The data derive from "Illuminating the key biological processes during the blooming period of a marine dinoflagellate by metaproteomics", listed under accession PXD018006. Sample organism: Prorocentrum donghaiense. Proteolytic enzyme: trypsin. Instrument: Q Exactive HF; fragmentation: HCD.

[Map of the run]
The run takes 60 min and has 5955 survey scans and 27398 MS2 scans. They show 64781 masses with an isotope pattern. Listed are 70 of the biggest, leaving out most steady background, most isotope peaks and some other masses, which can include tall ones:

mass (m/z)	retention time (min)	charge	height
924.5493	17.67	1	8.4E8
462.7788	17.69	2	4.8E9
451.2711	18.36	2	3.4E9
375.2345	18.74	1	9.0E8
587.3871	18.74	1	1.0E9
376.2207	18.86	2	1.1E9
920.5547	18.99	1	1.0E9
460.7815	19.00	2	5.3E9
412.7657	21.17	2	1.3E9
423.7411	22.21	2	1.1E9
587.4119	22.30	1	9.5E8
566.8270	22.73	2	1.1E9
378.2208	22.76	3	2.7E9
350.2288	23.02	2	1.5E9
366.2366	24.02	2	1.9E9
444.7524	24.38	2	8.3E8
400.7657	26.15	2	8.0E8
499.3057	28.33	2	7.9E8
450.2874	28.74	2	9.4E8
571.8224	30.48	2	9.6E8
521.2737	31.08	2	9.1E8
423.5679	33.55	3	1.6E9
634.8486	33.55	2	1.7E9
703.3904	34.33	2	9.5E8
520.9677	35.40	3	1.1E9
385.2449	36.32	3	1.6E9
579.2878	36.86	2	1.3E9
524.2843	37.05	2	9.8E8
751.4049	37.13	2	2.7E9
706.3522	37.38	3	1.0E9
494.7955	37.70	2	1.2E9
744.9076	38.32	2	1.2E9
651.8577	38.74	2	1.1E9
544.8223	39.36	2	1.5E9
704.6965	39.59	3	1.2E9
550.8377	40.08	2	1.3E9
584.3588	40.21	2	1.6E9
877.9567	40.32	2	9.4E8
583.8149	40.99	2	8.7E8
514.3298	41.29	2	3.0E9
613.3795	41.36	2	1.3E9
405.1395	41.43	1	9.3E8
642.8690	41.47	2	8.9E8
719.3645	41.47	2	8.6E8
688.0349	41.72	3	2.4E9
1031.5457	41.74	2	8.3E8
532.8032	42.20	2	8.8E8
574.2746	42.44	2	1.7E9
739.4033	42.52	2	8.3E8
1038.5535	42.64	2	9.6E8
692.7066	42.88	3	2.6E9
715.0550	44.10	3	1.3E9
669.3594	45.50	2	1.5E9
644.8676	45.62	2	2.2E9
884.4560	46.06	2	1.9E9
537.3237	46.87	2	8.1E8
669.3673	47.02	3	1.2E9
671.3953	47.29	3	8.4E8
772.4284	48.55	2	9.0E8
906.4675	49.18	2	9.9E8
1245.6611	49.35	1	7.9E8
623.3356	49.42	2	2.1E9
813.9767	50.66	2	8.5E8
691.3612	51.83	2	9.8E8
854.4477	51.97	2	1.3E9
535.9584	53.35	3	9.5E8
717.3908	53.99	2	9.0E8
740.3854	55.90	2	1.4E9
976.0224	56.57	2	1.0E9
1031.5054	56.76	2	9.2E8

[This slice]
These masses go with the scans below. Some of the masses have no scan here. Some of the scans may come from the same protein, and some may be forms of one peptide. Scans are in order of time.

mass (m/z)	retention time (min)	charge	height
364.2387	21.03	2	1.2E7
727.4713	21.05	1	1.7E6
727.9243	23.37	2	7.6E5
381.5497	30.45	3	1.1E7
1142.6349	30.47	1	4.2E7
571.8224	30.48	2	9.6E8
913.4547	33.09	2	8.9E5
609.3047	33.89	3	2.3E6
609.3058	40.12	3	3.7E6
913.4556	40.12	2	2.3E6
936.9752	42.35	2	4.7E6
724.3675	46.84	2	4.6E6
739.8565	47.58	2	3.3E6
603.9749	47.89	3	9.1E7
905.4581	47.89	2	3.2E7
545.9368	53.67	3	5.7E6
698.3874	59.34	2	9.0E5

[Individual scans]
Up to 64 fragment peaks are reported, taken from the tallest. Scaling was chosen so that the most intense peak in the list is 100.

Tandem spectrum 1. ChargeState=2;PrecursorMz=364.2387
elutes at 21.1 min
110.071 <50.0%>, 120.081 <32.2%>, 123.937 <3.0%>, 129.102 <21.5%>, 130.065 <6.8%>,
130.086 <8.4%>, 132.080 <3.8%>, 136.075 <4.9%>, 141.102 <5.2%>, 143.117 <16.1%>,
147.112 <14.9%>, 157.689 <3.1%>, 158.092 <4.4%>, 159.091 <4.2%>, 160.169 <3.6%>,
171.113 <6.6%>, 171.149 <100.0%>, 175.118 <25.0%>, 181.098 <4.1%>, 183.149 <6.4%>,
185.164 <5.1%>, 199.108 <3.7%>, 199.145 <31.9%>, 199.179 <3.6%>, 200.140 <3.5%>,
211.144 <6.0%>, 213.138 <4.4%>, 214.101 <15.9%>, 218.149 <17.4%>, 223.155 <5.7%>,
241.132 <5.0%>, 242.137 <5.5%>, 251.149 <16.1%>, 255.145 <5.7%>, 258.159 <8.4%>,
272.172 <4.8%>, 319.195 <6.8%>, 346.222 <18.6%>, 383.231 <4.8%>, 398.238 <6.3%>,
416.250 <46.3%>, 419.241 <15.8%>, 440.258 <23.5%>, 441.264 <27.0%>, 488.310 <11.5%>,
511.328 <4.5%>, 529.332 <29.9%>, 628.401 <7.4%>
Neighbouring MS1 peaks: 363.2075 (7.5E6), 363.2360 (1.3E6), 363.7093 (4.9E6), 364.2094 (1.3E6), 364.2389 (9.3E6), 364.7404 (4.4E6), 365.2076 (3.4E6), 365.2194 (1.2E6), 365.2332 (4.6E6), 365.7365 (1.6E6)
Assigned peaks: 171.149: a_2; 416.250: y_4; 199.145: b_2; 529.332: y_5; 129.102: y_1-H2O; 218.149: y_2; 147.112: y_1; 130.086: y_1-NH3; 628.401: y_6; 319.195: y_3; 171.113: int(PT-CO); 183.149: int(LP-CO); 398.238: y_4-H2O; 211.144: int(LP); 511.328: y_5-H2O; 181.098: int(PT-H2O); 199.108: int(PT); 200.140: y_2-H2O
Peptide candidates:
#1 VVLPTAK	98%

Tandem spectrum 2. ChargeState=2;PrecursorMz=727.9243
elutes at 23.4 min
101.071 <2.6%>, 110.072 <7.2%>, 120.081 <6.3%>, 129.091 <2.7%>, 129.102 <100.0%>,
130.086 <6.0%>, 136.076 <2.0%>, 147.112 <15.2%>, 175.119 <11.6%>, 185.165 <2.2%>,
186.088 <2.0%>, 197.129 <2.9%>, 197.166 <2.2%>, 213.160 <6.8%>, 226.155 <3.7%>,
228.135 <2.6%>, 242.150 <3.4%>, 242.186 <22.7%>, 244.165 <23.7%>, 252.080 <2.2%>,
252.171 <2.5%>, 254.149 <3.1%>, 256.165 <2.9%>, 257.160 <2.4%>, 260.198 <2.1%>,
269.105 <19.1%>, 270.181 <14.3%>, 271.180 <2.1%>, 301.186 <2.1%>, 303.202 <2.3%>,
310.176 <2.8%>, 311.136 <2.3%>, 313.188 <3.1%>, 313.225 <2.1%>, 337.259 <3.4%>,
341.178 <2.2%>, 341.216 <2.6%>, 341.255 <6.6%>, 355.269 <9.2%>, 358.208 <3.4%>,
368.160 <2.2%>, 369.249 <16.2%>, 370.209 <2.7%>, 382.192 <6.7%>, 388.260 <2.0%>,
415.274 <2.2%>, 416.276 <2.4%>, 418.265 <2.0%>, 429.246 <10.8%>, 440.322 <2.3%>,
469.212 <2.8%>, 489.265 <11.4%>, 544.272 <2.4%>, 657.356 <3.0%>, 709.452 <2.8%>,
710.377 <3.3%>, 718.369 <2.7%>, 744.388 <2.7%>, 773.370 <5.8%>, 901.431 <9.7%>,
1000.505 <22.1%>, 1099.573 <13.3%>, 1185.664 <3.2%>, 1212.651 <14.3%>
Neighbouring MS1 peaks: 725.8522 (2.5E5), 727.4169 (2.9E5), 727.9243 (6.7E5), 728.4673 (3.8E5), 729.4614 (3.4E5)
Assigned peaks: 129.102: y_1-H2O; 244.165: y_2; 242.186: b_2; 1000.505: y_9; 147.112: y_1; 1212.651: y_11; 1099.573: y_10; 429.246: y_4; 901.431: y_8; 355.269: b_3; 341.255: int(KLV); 130.086: y_1-NH3; 773.370: y_7; 226.155: y_2-H2O; 358.208: y_3; 337.259: b_3-H2O; 101.071: immonium Q; 544.272: y_5; 440.322: int(KLVV); 341.178: y_3-NH3
Peptide candidates:
#1 IKLVVQTQDANPK selected as M+1	99%

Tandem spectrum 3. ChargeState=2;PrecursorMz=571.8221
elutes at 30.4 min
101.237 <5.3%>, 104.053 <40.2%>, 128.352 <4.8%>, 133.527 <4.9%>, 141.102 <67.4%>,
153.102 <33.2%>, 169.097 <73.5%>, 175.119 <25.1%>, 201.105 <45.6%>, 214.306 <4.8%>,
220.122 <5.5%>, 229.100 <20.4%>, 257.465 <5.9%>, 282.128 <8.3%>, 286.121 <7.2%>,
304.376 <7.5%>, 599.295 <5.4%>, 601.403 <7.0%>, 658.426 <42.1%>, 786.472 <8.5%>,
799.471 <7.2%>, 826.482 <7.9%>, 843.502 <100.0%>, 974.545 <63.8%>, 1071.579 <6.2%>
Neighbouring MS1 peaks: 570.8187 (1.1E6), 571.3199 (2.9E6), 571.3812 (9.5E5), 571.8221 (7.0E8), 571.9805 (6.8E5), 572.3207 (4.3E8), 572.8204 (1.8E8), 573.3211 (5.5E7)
Assigned peaks: 843.502: y_8; 169.097: b_2; 141.102: a_2; 974.545: y_9; 201.105: int(PM-CO); 658.426: y_6; 104.053: immonium M; 175.119: y_1; 229.100: int(PM); 282.128: b_3-H2O; 826.482: y_8-NH3; 286.121: int(PMG); 601.403: y_5
Peptide candidates:
#1 APMGQGTVLLR	99%

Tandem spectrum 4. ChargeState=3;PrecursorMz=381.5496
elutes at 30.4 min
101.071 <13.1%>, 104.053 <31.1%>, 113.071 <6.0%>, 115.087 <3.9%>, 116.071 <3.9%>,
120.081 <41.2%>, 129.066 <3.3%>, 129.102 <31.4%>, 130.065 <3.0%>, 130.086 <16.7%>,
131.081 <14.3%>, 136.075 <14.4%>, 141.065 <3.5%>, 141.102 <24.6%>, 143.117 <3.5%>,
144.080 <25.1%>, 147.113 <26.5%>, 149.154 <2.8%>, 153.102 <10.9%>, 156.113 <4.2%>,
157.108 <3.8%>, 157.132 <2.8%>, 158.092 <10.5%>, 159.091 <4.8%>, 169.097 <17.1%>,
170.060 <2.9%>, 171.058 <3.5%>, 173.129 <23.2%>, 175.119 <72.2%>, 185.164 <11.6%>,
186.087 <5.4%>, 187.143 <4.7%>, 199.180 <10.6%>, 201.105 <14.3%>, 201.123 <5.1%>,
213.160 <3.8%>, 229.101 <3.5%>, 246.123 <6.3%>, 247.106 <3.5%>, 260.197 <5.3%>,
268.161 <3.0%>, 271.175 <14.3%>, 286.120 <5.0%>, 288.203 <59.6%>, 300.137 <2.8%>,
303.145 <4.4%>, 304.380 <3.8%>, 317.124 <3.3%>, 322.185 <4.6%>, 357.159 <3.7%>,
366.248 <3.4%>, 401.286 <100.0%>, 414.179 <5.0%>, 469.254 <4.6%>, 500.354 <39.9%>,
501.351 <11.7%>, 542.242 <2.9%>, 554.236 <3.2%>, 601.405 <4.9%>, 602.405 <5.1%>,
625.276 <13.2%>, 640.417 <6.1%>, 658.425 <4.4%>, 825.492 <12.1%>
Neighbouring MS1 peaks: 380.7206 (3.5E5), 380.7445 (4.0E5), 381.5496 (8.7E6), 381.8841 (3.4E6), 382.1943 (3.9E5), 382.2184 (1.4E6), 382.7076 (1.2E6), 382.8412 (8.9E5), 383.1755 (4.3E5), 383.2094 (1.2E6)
The same neutral mass as scan 3, at another charge and at about the same time. Recurring here: that scan's b_2, y_1, y_5 and y_6.
Assigned peaks: 401.286: y_3; 175.119: y_1; 288.203: y_2; 500.354: y_4; 104.053: immonium M; 141.102: a_2; 173.129: int(TV-CO); 169.097: b_2; 201.105: int(PM-CO); 271.175: y_2-NH3; 625.276: b_7-H2O; 101.071: immonium Q; 825.492: y_8-H2O; 185.164: int(VL-CO); 158.092: y_1-NH3; 640.417: y_6-H2O; 186.087: int(GQ); 201.123: int(TV); 286.120: int(PMG); 414.179: int(PMGQ); 601.405: y_5; 658.425: y_6; 213.160: int(VL); 157.108: y_1-H2O; 357.159: b_4; 229.101: int(PM); 542.242: b_6; 300.137: b_3
Peptide candidates:
#1 APMGQGTVLLR	99%

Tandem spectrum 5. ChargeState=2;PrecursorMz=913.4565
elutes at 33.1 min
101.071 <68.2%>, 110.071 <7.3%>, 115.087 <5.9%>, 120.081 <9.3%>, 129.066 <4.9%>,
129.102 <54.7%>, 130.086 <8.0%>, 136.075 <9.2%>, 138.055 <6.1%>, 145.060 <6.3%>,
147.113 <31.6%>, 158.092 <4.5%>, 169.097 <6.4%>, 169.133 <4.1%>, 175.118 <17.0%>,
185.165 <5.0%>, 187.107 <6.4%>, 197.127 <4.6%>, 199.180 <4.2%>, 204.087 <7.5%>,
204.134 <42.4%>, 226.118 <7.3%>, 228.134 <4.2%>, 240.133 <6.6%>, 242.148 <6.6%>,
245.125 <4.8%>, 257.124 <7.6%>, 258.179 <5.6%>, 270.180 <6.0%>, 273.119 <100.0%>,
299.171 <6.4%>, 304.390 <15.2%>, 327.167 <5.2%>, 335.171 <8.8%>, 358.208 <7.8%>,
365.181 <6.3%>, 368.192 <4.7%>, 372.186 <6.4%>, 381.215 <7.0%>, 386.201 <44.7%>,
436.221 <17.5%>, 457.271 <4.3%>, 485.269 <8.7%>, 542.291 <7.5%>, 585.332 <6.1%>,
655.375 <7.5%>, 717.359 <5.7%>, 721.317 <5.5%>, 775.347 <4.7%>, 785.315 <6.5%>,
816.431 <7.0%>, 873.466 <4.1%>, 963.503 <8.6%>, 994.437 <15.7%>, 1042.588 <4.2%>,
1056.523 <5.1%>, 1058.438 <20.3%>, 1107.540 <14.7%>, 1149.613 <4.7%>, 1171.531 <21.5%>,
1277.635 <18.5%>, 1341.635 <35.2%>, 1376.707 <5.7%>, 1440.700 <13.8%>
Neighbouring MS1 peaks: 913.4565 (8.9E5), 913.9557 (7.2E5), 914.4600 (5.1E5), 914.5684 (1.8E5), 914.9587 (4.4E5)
Assigned peaks: 273.119: b_3; 101.071: immonium Q; 129.102: y_1-H2O; 386.201: b_4; 204.134: y_2; 1341.635: y_12; 147.113: y_1; 1171.531: y_10; 1058.438: y_9; 1277.635: y_12-CH4SO; 1440.700: y_13; 485.269: b_5; 130.086: y_1-NH3; 358.208: a_4; 542.291: b_6; 655.375: b_7; 242.148: int(QI); 187.107: y_2-NH3; 299.171: int(GQI); 145.060: b_2; 270.180: int(IVG); 1376.707: y_13-CH4SO; 245.125: a_3; 368.192: b_4-H2O
Peptide candidates:
#1 SGQIVGILKEM[Oxidation]SDTM[Oxidation]GK	99%

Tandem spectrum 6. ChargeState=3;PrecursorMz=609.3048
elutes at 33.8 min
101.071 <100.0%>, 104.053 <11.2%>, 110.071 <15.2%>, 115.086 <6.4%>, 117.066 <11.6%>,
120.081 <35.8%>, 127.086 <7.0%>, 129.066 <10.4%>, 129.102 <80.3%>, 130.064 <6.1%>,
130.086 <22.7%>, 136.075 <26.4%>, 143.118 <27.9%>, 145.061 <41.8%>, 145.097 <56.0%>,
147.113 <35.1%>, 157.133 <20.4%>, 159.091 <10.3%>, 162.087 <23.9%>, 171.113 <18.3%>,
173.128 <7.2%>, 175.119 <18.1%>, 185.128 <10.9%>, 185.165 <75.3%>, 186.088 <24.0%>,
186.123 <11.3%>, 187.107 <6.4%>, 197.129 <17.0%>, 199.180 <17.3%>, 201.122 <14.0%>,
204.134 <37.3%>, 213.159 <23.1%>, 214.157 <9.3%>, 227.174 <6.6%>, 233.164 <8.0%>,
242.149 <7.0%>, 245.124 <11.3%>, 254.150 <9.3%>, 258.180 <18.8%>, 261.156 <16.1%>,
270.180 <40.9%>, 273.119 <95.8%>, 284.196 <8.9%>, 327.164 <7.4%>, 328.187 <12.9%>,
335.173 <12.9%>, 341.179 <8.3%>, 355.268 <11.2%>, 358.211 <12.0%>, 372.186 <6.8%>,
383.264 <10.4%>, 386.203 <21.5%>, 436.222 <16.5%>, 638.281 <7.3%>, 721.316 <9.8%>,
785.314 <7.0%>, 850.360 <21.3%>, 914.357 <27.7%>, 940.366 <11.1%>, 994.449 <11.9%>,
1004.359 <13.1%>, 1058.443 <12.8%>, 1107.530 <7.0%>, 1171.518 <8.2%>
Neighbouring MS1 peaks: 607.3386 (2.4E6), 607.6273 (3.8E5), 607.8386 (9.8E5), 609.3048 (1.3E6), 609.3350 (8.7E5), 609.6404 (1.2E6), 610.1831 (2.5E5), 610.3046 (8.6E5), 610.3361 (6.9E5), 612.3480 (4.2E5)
Same neutral mass as scan 5, in a different charge state. The peaks in common include scan 5's b_2, b_3, b_4, y_1, y_2 and y_9.
Assigned peaks: 101.071: immonium Q; 273.119: b_3; 129.102: y_1-H2O; 145.061: b_2; 270.180: int(IVG); 204.134: y_2; 147.113: y_1; 130.086: y_1-NH3; 386.203: b_4; 1058.443: y_9; 358.211: a_4; 994.449: y_9-CH4SO; 117.066: a_2; 245.124: a_3; 186.123: y_2-H2O; 104.053: immonium M; 355.268: int(ILK); 383.264: int(IVGI); 284.196: int(GIL); 1107.530: y_10-CH4SO; 187.107: y_2-NH3
Peptide candidates:
#1 SGQIVGILKEM[Oxidation]SDTM[Oxidation]GK	90%

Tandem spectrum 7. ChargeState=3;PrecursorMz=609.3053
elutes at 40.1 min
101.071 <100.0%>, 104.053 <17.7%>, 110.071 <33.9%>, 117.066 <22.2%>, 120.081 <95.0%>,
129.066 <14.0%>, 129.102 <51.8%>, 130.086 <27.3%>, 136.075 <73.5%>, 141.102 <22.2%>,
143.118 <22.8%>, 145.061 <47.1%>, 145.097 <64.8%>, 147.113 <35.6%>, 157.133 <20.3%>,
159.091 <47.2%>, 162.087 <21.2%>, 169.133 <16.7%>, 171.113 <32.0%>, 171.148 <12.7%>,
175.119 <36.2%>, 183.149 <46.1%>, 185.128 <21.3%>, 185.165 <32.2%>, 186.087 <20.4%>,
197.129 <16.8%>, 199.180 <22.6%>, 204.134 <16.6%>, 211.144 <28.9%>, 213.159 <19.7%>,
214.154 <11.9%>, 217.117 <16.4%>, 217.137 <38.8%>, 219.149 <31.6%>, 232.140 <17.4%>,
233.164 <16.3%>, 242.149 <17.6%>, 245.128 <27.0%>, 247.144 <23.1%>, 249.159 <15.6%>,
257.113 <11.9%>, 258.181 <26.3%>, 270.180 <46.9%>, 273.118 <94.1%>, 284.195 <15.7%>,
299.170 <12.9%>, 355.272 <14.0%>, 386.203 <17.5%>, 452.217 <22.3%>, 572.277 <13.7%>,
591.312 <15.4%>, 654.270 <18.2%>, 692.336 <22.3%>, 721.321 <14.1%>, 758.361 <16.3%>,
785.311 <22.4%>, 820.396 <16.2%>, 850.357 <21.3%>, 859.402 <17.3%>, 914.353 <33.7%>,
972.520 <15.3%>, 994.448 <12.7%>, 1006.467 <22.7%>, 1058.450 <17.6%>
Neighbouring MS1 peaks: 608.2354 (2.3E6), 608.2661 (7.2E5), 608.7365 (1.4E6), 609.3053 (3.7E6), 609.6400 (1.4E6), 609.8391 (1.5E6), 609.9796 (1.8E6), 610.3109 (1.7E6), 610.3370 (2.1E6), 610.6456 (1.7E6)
Same precursor as scan 6, but 6 min later. Shared peaks include that scan's b_2, b_3, b_4, y_1, y_2 and y_9.
Assigned peaks: 101.071: immonium Q; 273.118: b_3; 129.102: y_1-H2O; 145.061: b_2; 270.180: int(IVG); 147.113: y_1; 130.086: y_1-NH3; 245.128: a_3; 452.217: y_4; 117.066: a_2; 654.270: y_6; 104.053: immonium M; 1058.450: y_9; 386.203: b_4; 204.134: y_2; 284.195: int(GIL); 355.272: int(ILK); 299.170: int(GQI); 994.448: y_9-CH4SO
Peptide candidates:
#1 SGQIVGILKEM[Oxidation]SDTM[Oxidation]GK	99%

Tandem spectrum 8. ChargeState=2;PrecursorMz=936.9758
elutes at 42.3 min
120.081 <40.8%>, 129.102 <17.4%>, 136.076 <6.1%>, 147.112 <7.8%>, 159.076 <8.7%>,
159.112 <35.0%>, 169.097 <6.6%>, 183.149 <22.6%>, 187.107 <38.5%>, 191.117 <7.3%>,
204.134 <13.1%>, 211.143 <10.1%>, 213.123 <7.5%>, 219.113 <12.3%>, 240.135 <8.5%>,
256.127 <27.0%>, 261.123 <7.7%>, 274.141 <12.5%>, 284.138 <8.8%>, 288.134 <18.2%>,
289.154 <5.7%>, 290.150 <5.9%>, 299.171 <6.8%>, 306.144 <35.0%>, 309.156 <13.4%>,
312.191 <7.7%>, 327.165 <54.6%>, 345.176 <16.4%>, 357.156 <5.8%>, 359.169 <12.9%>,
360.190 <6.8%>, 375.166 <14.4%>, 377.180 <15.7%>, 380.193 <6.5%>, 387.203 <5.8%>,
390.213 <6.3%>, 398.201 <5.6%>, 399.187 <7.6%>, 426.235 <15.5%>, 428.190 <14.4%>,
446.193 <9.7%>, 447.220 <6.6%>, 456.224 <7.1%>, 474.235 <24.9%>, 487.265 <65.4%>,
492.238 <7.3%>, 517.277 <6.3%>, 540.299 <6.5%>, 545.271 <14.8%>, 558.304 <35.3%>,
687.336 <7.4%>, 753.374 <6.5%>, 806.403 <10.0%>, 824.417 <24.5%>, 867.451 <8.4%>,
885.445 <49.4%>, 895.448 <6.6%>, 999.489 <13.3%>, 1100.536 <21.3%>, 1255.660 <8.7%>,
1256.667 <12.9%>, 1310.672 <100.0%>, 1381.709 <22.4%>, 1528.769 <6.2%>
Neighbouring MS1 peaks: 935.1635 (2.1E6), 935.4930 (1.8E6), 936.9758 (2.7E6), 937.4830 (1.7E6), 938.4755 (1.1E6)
Assigned peaks: 1310.672: y_12; 487.265: y_4; 327.165: b_4-H2O; 885.445: y_8; 120.081: immonium F; 187.107: b_2; 558.304: y_5; 159.112: a_2; 306.144: int(SAF); 256.127: b_3-H2O; 474.235: b_5-H2O; 183.149: int(PI-CO); 1381.709: y_13; 1100.536: y_10; 288.134: int(SAF-H2O); 129.102: y_1-H2O; 345.176: b_4; 377.180: int(SAFA); 426.235: int(PITN); 545.271: b_6-H2O; 999.489: y_9; 204.134: y_2; 274.141: b_3; 219.113: int(AF); 211.143: int(PI); 284.138: int(PW); 159.076: int(SA); 147.112: y_1; 312.191: int(PIT); 399.187: int(PTEA); 191.117: int(AF-CO); 169.097: b_2-H2O; 390.213: y_3; 1528.769: y_14; 290.150: int(AFA); 387.203: int(AFAP)
Peptide candidates:
#1 SVSAFAPITNPTEAPWGK	99%

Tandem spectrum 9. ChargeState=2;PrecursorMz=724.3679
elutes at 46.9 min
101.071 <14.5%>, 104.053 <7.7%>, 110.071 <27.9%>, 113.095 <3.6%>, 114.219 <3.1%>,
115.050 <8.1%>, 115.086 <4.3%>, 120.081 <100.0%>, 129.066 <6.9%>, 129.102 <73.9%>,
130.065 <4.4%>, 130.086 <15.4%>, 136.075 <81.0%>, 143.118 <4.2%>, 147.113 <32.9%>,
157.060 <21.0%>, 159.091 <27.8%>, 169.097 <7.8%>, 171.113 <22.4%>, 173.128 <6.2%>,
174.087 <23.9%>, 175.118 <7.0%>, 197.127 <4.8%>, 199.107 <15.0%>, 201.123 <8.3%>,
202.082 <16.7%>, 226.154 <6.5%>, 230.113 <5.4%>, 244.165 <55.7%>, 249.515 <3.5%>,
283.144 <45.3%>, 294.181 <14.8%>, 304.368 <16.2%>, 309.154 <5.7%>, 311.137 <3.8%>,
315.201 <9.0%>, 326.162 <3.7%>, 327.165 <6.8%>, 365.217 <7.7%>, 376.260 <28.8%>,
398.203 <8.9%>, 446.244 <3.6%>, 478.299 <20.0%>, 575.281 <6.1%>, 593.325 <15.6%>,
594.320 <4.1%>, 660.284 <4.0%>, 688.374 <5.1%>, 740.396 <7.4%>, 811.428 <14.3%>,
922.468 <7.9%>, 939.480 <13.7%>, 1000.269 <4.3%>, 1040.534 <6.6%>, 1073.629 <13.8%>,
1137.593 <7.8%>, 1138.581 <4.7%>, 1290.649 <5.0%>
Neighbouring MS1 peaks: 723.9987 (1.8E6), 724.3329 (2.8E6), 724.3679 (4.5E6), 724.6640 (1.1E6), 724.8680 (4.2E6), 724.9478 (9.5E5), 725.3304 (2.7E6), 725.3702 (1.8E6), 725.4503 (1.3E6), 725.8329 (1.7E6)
Assigned peaks: 120.081: immonium F; 136.075: immonium Y; 129.102: y_1-H2O; 283.144: a_2; 147.113: y_1; 171.113: int(PT-CO); 478.299: y_4; 593.325: y_5; 130.086: y_1-NH3; 199.107: int(PT); 294.181: y_2; 101.071: immonium Q; 811.428: y_7; 939.480: y_8; 398.203: int(PTQA); 922.468: y_8-NH3; 1137.593: y_10; 365.217: y_3; 740.396: y_6; 327.165: int(PTQ); 1040.534: y_9; 309.154: int(PTQ-H2O); 230.113: int(TQ); 311.137: b_2
Peptide candidates:
#1 YFPTQAFN[Deamidated]LAFK	99%

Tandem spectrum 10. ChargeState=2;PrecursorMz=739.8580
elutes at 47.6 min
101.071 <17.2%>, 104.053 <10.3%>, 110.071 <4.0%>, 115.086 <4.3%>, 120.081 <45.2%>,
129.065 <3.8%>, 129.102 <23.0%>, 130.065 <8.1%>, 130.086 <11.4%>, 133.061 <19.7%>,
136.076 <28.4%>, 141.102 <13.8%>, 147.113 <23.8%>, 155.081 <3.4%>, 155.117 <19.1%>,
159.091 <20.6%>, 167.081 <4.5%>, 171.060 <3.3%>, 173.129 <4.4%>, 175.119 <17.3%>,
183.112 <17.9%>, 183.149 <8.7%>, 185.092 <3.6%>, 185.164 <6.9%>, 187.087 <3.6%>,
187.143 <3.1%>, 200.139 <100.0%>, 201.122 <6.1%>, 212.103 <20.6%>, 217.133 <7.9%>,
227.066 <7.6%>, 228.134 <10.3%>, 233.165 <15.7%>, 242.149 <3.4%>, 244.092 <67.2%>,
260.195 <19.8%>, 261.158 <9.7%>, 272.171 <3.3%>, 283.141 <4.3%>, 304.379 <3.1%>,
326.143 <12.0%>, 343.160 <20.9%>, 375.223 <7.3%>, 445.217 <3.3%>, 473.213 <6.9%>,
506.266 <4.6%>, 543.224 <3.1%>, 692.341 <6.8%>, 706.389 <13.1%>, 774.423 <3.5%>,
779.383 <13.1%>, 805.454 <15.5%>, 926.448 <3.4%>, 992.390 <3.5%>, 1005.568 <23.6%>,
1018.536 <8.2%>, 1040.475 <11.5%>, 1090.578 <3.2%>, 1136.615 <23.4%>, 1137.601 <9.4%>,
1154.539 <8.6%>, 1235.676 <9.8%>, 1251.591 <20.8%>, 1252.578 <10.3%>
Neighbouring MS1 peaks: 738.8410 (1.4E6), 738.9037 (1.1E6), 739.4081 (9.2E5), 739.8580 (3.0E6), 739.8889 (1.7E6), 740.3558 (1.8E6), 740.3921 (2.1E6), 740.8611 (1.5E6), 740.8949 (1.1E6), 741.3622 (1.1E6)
Assigned peaks: 200.139: a_2; 120.081: immonium F; 147.113: y_1; 129.102: y_1-H2O; 1251.591: y_10; 159.091: immonium W; 260.195: y_2; 779.383: y_6; 326.143: int(PNN); 1040.475: y_8; 130.086: y_1-NH3; 228.134: b_2; 104.053: immonium M; 1154.539: y_9; 375.223: y_3; 473.213: int(PNNF); 692.341: y_5; 506.266: y_4; 926.448: y_7
Peptide candidates:
#1 NIPNNFSWMDLK	99%

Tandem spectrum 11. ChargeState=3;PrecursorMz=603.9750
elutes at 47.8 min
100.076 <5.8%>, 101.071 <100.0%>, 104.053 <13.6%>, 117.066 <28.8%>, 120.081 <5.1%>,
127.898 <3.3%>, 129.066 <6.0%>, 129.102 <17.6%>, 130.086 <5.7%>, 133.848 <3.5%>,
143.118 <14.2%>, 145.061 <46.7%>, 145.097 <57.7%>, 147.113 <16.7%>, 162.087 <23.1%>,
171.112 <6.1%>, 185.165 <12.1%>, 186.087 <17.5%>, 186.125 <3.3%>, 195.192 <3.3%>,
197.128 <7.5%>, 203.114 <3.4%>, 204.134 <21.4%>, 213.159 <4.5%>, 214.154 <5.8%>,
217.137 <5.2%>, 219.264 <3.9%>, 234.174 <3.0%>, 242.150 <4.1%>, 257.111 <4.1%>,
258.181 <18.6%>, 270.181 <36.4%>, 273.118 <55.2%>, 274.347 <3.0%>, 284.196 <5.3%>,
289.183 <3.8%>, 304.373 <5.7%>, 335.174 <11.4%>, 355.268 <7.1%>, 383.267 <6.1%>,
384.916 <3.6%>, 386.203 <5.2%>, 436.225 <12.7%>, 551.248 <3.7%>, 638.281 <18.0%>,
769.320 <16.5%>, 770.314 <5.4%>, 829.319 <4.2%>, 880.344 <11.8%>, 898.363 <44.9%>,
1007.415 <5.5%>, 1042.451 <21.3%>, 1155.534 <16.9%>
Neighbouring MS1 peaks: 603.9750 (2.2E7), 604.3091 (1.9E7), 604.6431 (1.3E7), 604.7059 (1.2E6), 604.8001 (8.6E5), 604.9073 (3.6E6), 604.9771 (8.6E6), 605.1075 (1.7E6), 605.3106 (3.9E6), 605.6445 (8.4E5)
Relative to scan 6, this peptide measures about 15.99 Da lighter. Recurring here: that scan's b_2, b_3, b_4, y_1 and y_2. Shifted by that mass: that scan's y_9 to 1042.451.
Assigned peaks: 101.071: immonium Q; 273.118: b_3; 145.061: b_2; 270.181: int(IVG); 117.066: a_2; 204.134: y_2; 1042.451: y_9; 638.281: y_6; 129.102: y_1-H2O; 1155.534: y_10; 147.113: y_1; 104.053: immonium M; 436.225: y_4; 335.174: y_3; 355.268: int(ILK); 383.267: int(IVGI); 130.086: y_1-NH3; 284.196: int(GIL); 386.203: b_4; 551.248: y_5; 186.125: y_2-H2O
Peptide candidates:
#1 SGQIVGILKEM[Oxidation]SDTMGK	99%

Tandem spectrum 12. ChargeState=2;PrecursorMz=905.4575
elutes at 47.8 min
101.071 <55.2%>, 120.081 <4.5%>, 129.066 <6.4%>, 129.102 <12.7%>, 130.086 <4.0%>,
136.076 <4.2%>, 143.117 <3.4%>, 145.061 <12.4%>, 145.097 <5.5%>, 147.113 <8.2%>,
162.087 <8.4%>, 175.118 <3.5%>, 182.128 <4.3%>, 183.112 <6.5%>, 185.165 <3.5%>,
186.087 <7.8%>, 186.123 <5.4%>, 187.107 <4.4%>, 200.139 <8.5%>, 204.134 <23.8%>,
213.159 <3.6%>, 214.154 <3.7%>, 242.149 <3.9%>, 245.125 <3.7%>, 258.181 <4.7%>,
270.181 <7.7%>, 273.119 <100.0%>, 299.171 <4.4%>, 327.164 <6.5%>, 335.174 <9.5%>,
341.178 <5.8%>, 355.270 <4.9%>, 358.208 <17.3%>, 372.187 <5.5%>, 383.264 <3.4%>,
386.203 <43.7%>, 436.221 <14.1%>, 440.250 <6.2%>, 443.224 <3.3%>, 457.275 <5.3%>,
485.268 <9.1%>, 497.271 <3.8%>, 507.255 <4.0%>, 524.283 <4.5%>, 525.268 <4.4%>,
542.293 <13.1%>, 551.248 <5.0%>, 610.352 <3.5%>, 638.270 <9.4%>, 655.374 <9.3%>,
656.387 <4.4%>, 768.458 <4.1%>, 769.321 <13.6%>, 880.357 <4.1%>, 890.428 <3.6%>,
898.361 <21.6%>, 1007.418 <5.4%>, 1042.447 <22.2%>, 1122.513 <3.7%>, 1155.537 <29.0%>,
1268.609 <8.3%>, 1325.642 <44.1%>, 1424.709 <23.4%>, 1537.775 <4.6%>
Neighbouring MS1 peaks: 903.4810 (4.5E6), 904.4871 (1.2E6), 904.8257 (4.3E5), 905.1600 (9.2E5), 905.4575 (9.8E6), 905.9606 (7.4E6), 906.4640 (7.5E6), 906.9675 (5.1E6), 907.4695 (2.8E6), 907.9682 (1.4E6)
The same neutral mass as scan 11, in a different charge state and at about the same time. The peaks in common include that scan's b_4, y_1, y_2, y_3, y_4, y_5, y_9 and y_10.
Assigned peaks: 273.119: b_3; 101.071: immonium Q; 1325.642: y_12; 386.203: b_4; 1155.537: y_10; 204.134: y_2; 1424.709: y_13; 1042.447: y_9; 358.208: a_4; 436.221: y_4; 542.293: b_6; 129.102: y_1-H2O; 145.061: b_2; 335.174: y_3; 655.374: b_7; 485.268: b_5; 1268.609: y_11; 147.113: y_1; 186.087: int(GQ); 270.181: int(IVG); 186.123: y_2-H2O; 457.275: a_5; 551.248: y_5; 355.270: int(ILK); 524.283: b_6-H2O; 299.171: int(GQI); 525.268: b_6-NH3; 187.107: y_2-NH3; 768.458: b_8; 130.086: y_1-NH3; 242.149: int(QI); 214.154: int(QI-CO); 245.125: a_3; 213.159: int(IV); 185.165: int(IV-CO); 383.264: int(IVGI)
Peptide candidates:
#1 SGQIVGILKEM[Oxidation]SDTMGK	99%

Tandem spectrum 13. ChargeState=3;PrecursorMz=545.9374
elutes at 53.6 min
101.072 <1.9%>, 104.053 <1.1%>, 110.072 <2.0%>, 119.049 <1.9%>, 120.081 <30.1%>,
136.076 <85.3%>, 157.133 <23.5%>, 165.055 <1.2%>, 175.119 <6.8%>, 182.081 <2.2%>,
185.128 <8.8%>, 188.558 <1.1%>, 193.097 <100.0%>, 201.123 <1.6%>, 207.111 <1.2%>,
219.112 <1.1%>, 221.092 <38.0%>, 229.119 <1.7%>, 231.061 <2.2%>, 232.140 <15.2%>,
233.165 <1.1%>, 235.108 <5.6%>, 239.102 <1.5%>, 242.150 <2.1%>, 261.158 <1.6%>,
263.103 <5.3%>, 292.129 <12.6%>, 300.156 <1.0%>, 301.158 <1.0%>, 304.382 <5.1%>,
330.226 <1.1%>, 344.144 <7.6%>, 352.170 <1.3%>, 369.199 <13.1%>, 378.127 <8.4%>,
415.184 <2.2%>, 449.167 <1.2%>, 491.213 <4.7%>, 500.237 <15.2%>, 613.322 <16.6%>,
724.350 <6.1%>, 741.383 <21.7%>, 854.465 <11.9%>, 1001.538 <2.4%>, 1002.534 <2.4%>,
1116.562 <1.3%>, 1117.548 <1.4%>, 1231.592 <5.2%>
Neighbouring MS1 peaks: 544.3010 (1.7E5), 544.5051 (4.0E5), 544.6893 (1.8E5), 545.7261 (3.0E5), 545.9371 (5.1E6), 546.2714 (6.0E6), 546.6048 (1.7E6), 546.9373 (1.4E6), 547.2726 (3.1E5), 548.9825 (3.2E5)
Assigned peaks: 193.097: a_2; 136.076: immonium Y; 221.092: b_2; 120.081: immonium F; 157.133: int(AL-CO); 741.383: y_6; 613.322: y_5; 500.237: y_4; 232.140: y_2; 369.199: y_3; 292.129: b_3; 854.465: y_7; 185.128: int(AL); 378.127: int(DDF); 344.144: int(LDD); 175.119: y_1; 724.350: y_6-NH3; 235.108: int(YA); 263.103: int(DF); 1231.592: y_10; 491.213: int(LDDF); 1002.534: y_8 iso1; 1001.538: y_8; 231.061: int(DD); 415.184: int(ALDD); 242.150: int(LQ); 110.072: immonium H; 101.072: immonium Q; 229.119: int(LD); 261.158: int(FL); 201.123: int(LD-CO); 1116.562: y_9; 352.170: y_3-NH3; 207.111: int(YA-CO); 104.053: immonium M; 233.165: int(FL-CO); 300.156: int(ALD)
Peptide candidates:
#1 GYALDDFLQLMHGR	99%

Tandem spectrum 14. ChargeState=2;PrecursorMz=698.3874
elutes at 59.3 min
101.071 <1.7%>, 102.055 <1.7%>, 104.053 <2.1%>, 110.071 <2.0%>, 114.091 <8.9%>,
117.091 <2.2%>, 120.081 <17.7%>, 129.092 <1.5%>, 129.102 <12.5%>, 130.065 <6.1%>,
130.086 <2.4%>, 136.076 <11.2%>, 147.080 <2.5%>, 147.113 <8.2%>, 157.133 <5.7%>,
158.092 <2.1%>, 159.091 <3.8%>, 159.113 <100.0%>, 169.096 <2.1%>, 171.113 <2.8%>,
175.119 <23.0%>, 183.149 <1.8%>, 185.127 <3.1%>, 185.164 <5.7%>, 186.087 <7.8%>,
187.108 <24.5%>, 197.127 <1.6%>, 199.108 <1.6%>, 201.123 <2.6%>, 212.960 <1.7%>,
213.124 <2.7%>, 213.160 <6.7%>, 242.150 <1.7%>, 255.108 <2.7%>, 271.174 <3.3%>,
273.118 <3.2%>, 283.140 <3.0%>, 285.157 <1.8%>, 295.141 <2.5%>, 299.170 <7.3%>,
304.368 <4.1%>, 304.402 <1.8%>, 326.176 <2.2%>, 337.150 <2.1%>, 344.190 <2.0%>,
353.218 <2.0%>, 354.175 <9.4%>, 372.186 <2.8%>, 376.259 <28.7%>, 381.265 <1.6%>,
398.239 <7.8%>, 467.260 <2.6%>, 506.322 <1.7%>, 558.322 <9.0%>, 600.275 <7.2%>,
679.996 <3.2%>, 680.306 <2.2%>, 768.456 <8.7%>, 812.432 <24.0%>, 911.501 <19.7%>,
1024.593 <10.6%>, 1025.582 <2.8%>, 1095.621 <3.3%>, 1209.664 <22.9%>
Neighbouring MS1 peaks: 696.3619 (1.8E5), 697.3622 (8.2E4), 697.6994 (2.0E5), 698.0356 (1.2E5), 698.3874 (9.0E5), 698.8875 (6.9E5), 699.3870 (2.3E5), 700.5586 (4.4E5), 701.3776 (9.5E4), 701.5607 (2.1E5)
Assigned peaks: 159.113: a_2; 187.108: b_2; 812.432: y_6; 175.119: y_1; 1209.664: y_11; 911.501: y_7; 120.081: immonium F; 136.076: immonium Y; 1024.593: y_8; 354.175: b_5-H2O; 186.087: int(GGA); 299.170: int(GGAL); 600.275: y_4; 213.160: int(LV); 157.133: int(AL-CO); 185.164: int(LV-CO); 1095.621: y_9; 273.118: y_2-NH3; 185.127: int(AL); 283.140: b_4-H2O; 372.186: b_5; 467.260: b_6-H2O; 169.096: b_2-H2O; 158.092: y_1-NH3; 285.157: int(VGGA); 242.150: int(GAL)
Peptide candidates:
#1 SVGGALVLVFYDR	99%

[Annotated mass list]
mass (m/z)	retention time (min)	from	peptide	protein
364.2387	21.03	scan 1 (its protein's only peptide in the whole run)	VVLPTAK	Phospholipase/carboxylesterase/thioesterase domain-containing protein (A0ABN9X552) (rests on one peptide)
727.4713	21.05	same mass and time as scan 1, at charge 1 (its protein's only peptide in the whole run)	VVLPTAK	Phospholipase/carboxylesterase/thioesterase domain-containing protein (A0ABN9X552) (rests on one peptide)
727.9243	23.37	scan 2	IKLVVQTQDANPK selected as M+1	ADP/ATP translocase (A0ABN9QYF4)
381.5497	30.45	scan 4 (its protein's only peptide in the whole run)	APMGQGTVLLR	Large ribosomal subunit protein uL15/eL18 domain-containing protein (A0ABN9VDK4) (rests on one peptide)
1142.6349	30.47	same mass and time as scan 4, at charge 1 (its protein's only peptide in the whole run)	APMGQGTVLLR	Large ribosomal subunit protein uL15/eL18 domain-containing protein (A0ABN9VDK4) (rests on one peptide)
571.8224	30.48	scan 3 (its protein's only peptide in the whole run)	APMGQGTVLLR	Large ribosomal subunit protein uL15/eL18 domain-containing protein (A0ABN9VDK4) (rests on one peptide)
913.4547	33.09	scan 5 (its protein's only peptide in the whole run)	SGQIVGILKEM[Oxidation]SDTM[Oxidation]GK	Phage tail tape measure protein (A0ABN9R484) (rests on one peptide)
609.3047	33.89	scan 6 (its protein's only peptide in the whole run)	SGQIVGILKEM[Oxidation]SDTM[Oxidation]GK	Phage tail tape measure protein (A0ABN9R484) (rests on one peptide)
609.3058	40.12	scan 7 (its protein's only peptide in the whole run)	SGQIVGILKEM[Oxidation]SDTM[Oxidation]GK	Phage tail tape measure protein (A0ABN9R484) (rests on one peptide)
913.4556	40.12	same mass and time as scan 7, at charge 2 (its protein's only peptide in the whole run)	SGQIVGILKEM[Oxidation]SDTM[Oxidation]GK	Phage tail tape measure protein (A0ABN9R484) (rests on one peptide)
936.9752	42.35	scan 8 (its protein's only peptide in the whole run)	SVSAFAPITNPTEAPWGK	S-formylglutathione hydrolase (A0ABN9WR49) (rests on one peptide)
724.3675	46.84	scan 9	YFPTQAFN[Deamidated]LAFK	ADP/ATP translocase (A0ABN9QYF4)
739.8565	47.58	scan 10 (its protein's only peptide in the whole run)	NIPNNFSWMDLK	RRM domain-containing protein (A0ABN9WW06) (rests on one peptide)
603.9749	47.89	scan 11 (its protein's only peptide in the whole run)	SGQIVGILKEM[Oxidation]SDTMGK	Phage tail tape measure protein (A0ABN9R484) (rests on one peptide)
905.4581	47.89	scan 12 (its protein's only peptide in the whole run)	SGQIVGILKEM[Oxidation]SDTMGK	Phage tail tape measure protein (A0ABN9R484) (rests on one peptide)
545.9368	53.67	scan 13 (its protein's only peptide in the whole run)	GYALDDFLQLMHGR	AAA+ ATPase domain-containing protein (A0ABN9R6F1) (rests on one peptide)
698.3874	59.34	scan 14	SVGGALVLVFYDR	ADP/ATP translocase (A0ABN9QYF4)

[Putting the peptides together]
- Scans 2, 9 and 14: 3 peptides of ADP/ATP translocase (PCOR1329_LOCUS15689, A0ABN9QYF4, Prorocentrum cordatum). These scans cover residues 73-85, 124-135 and 326-338 of its 345 residues.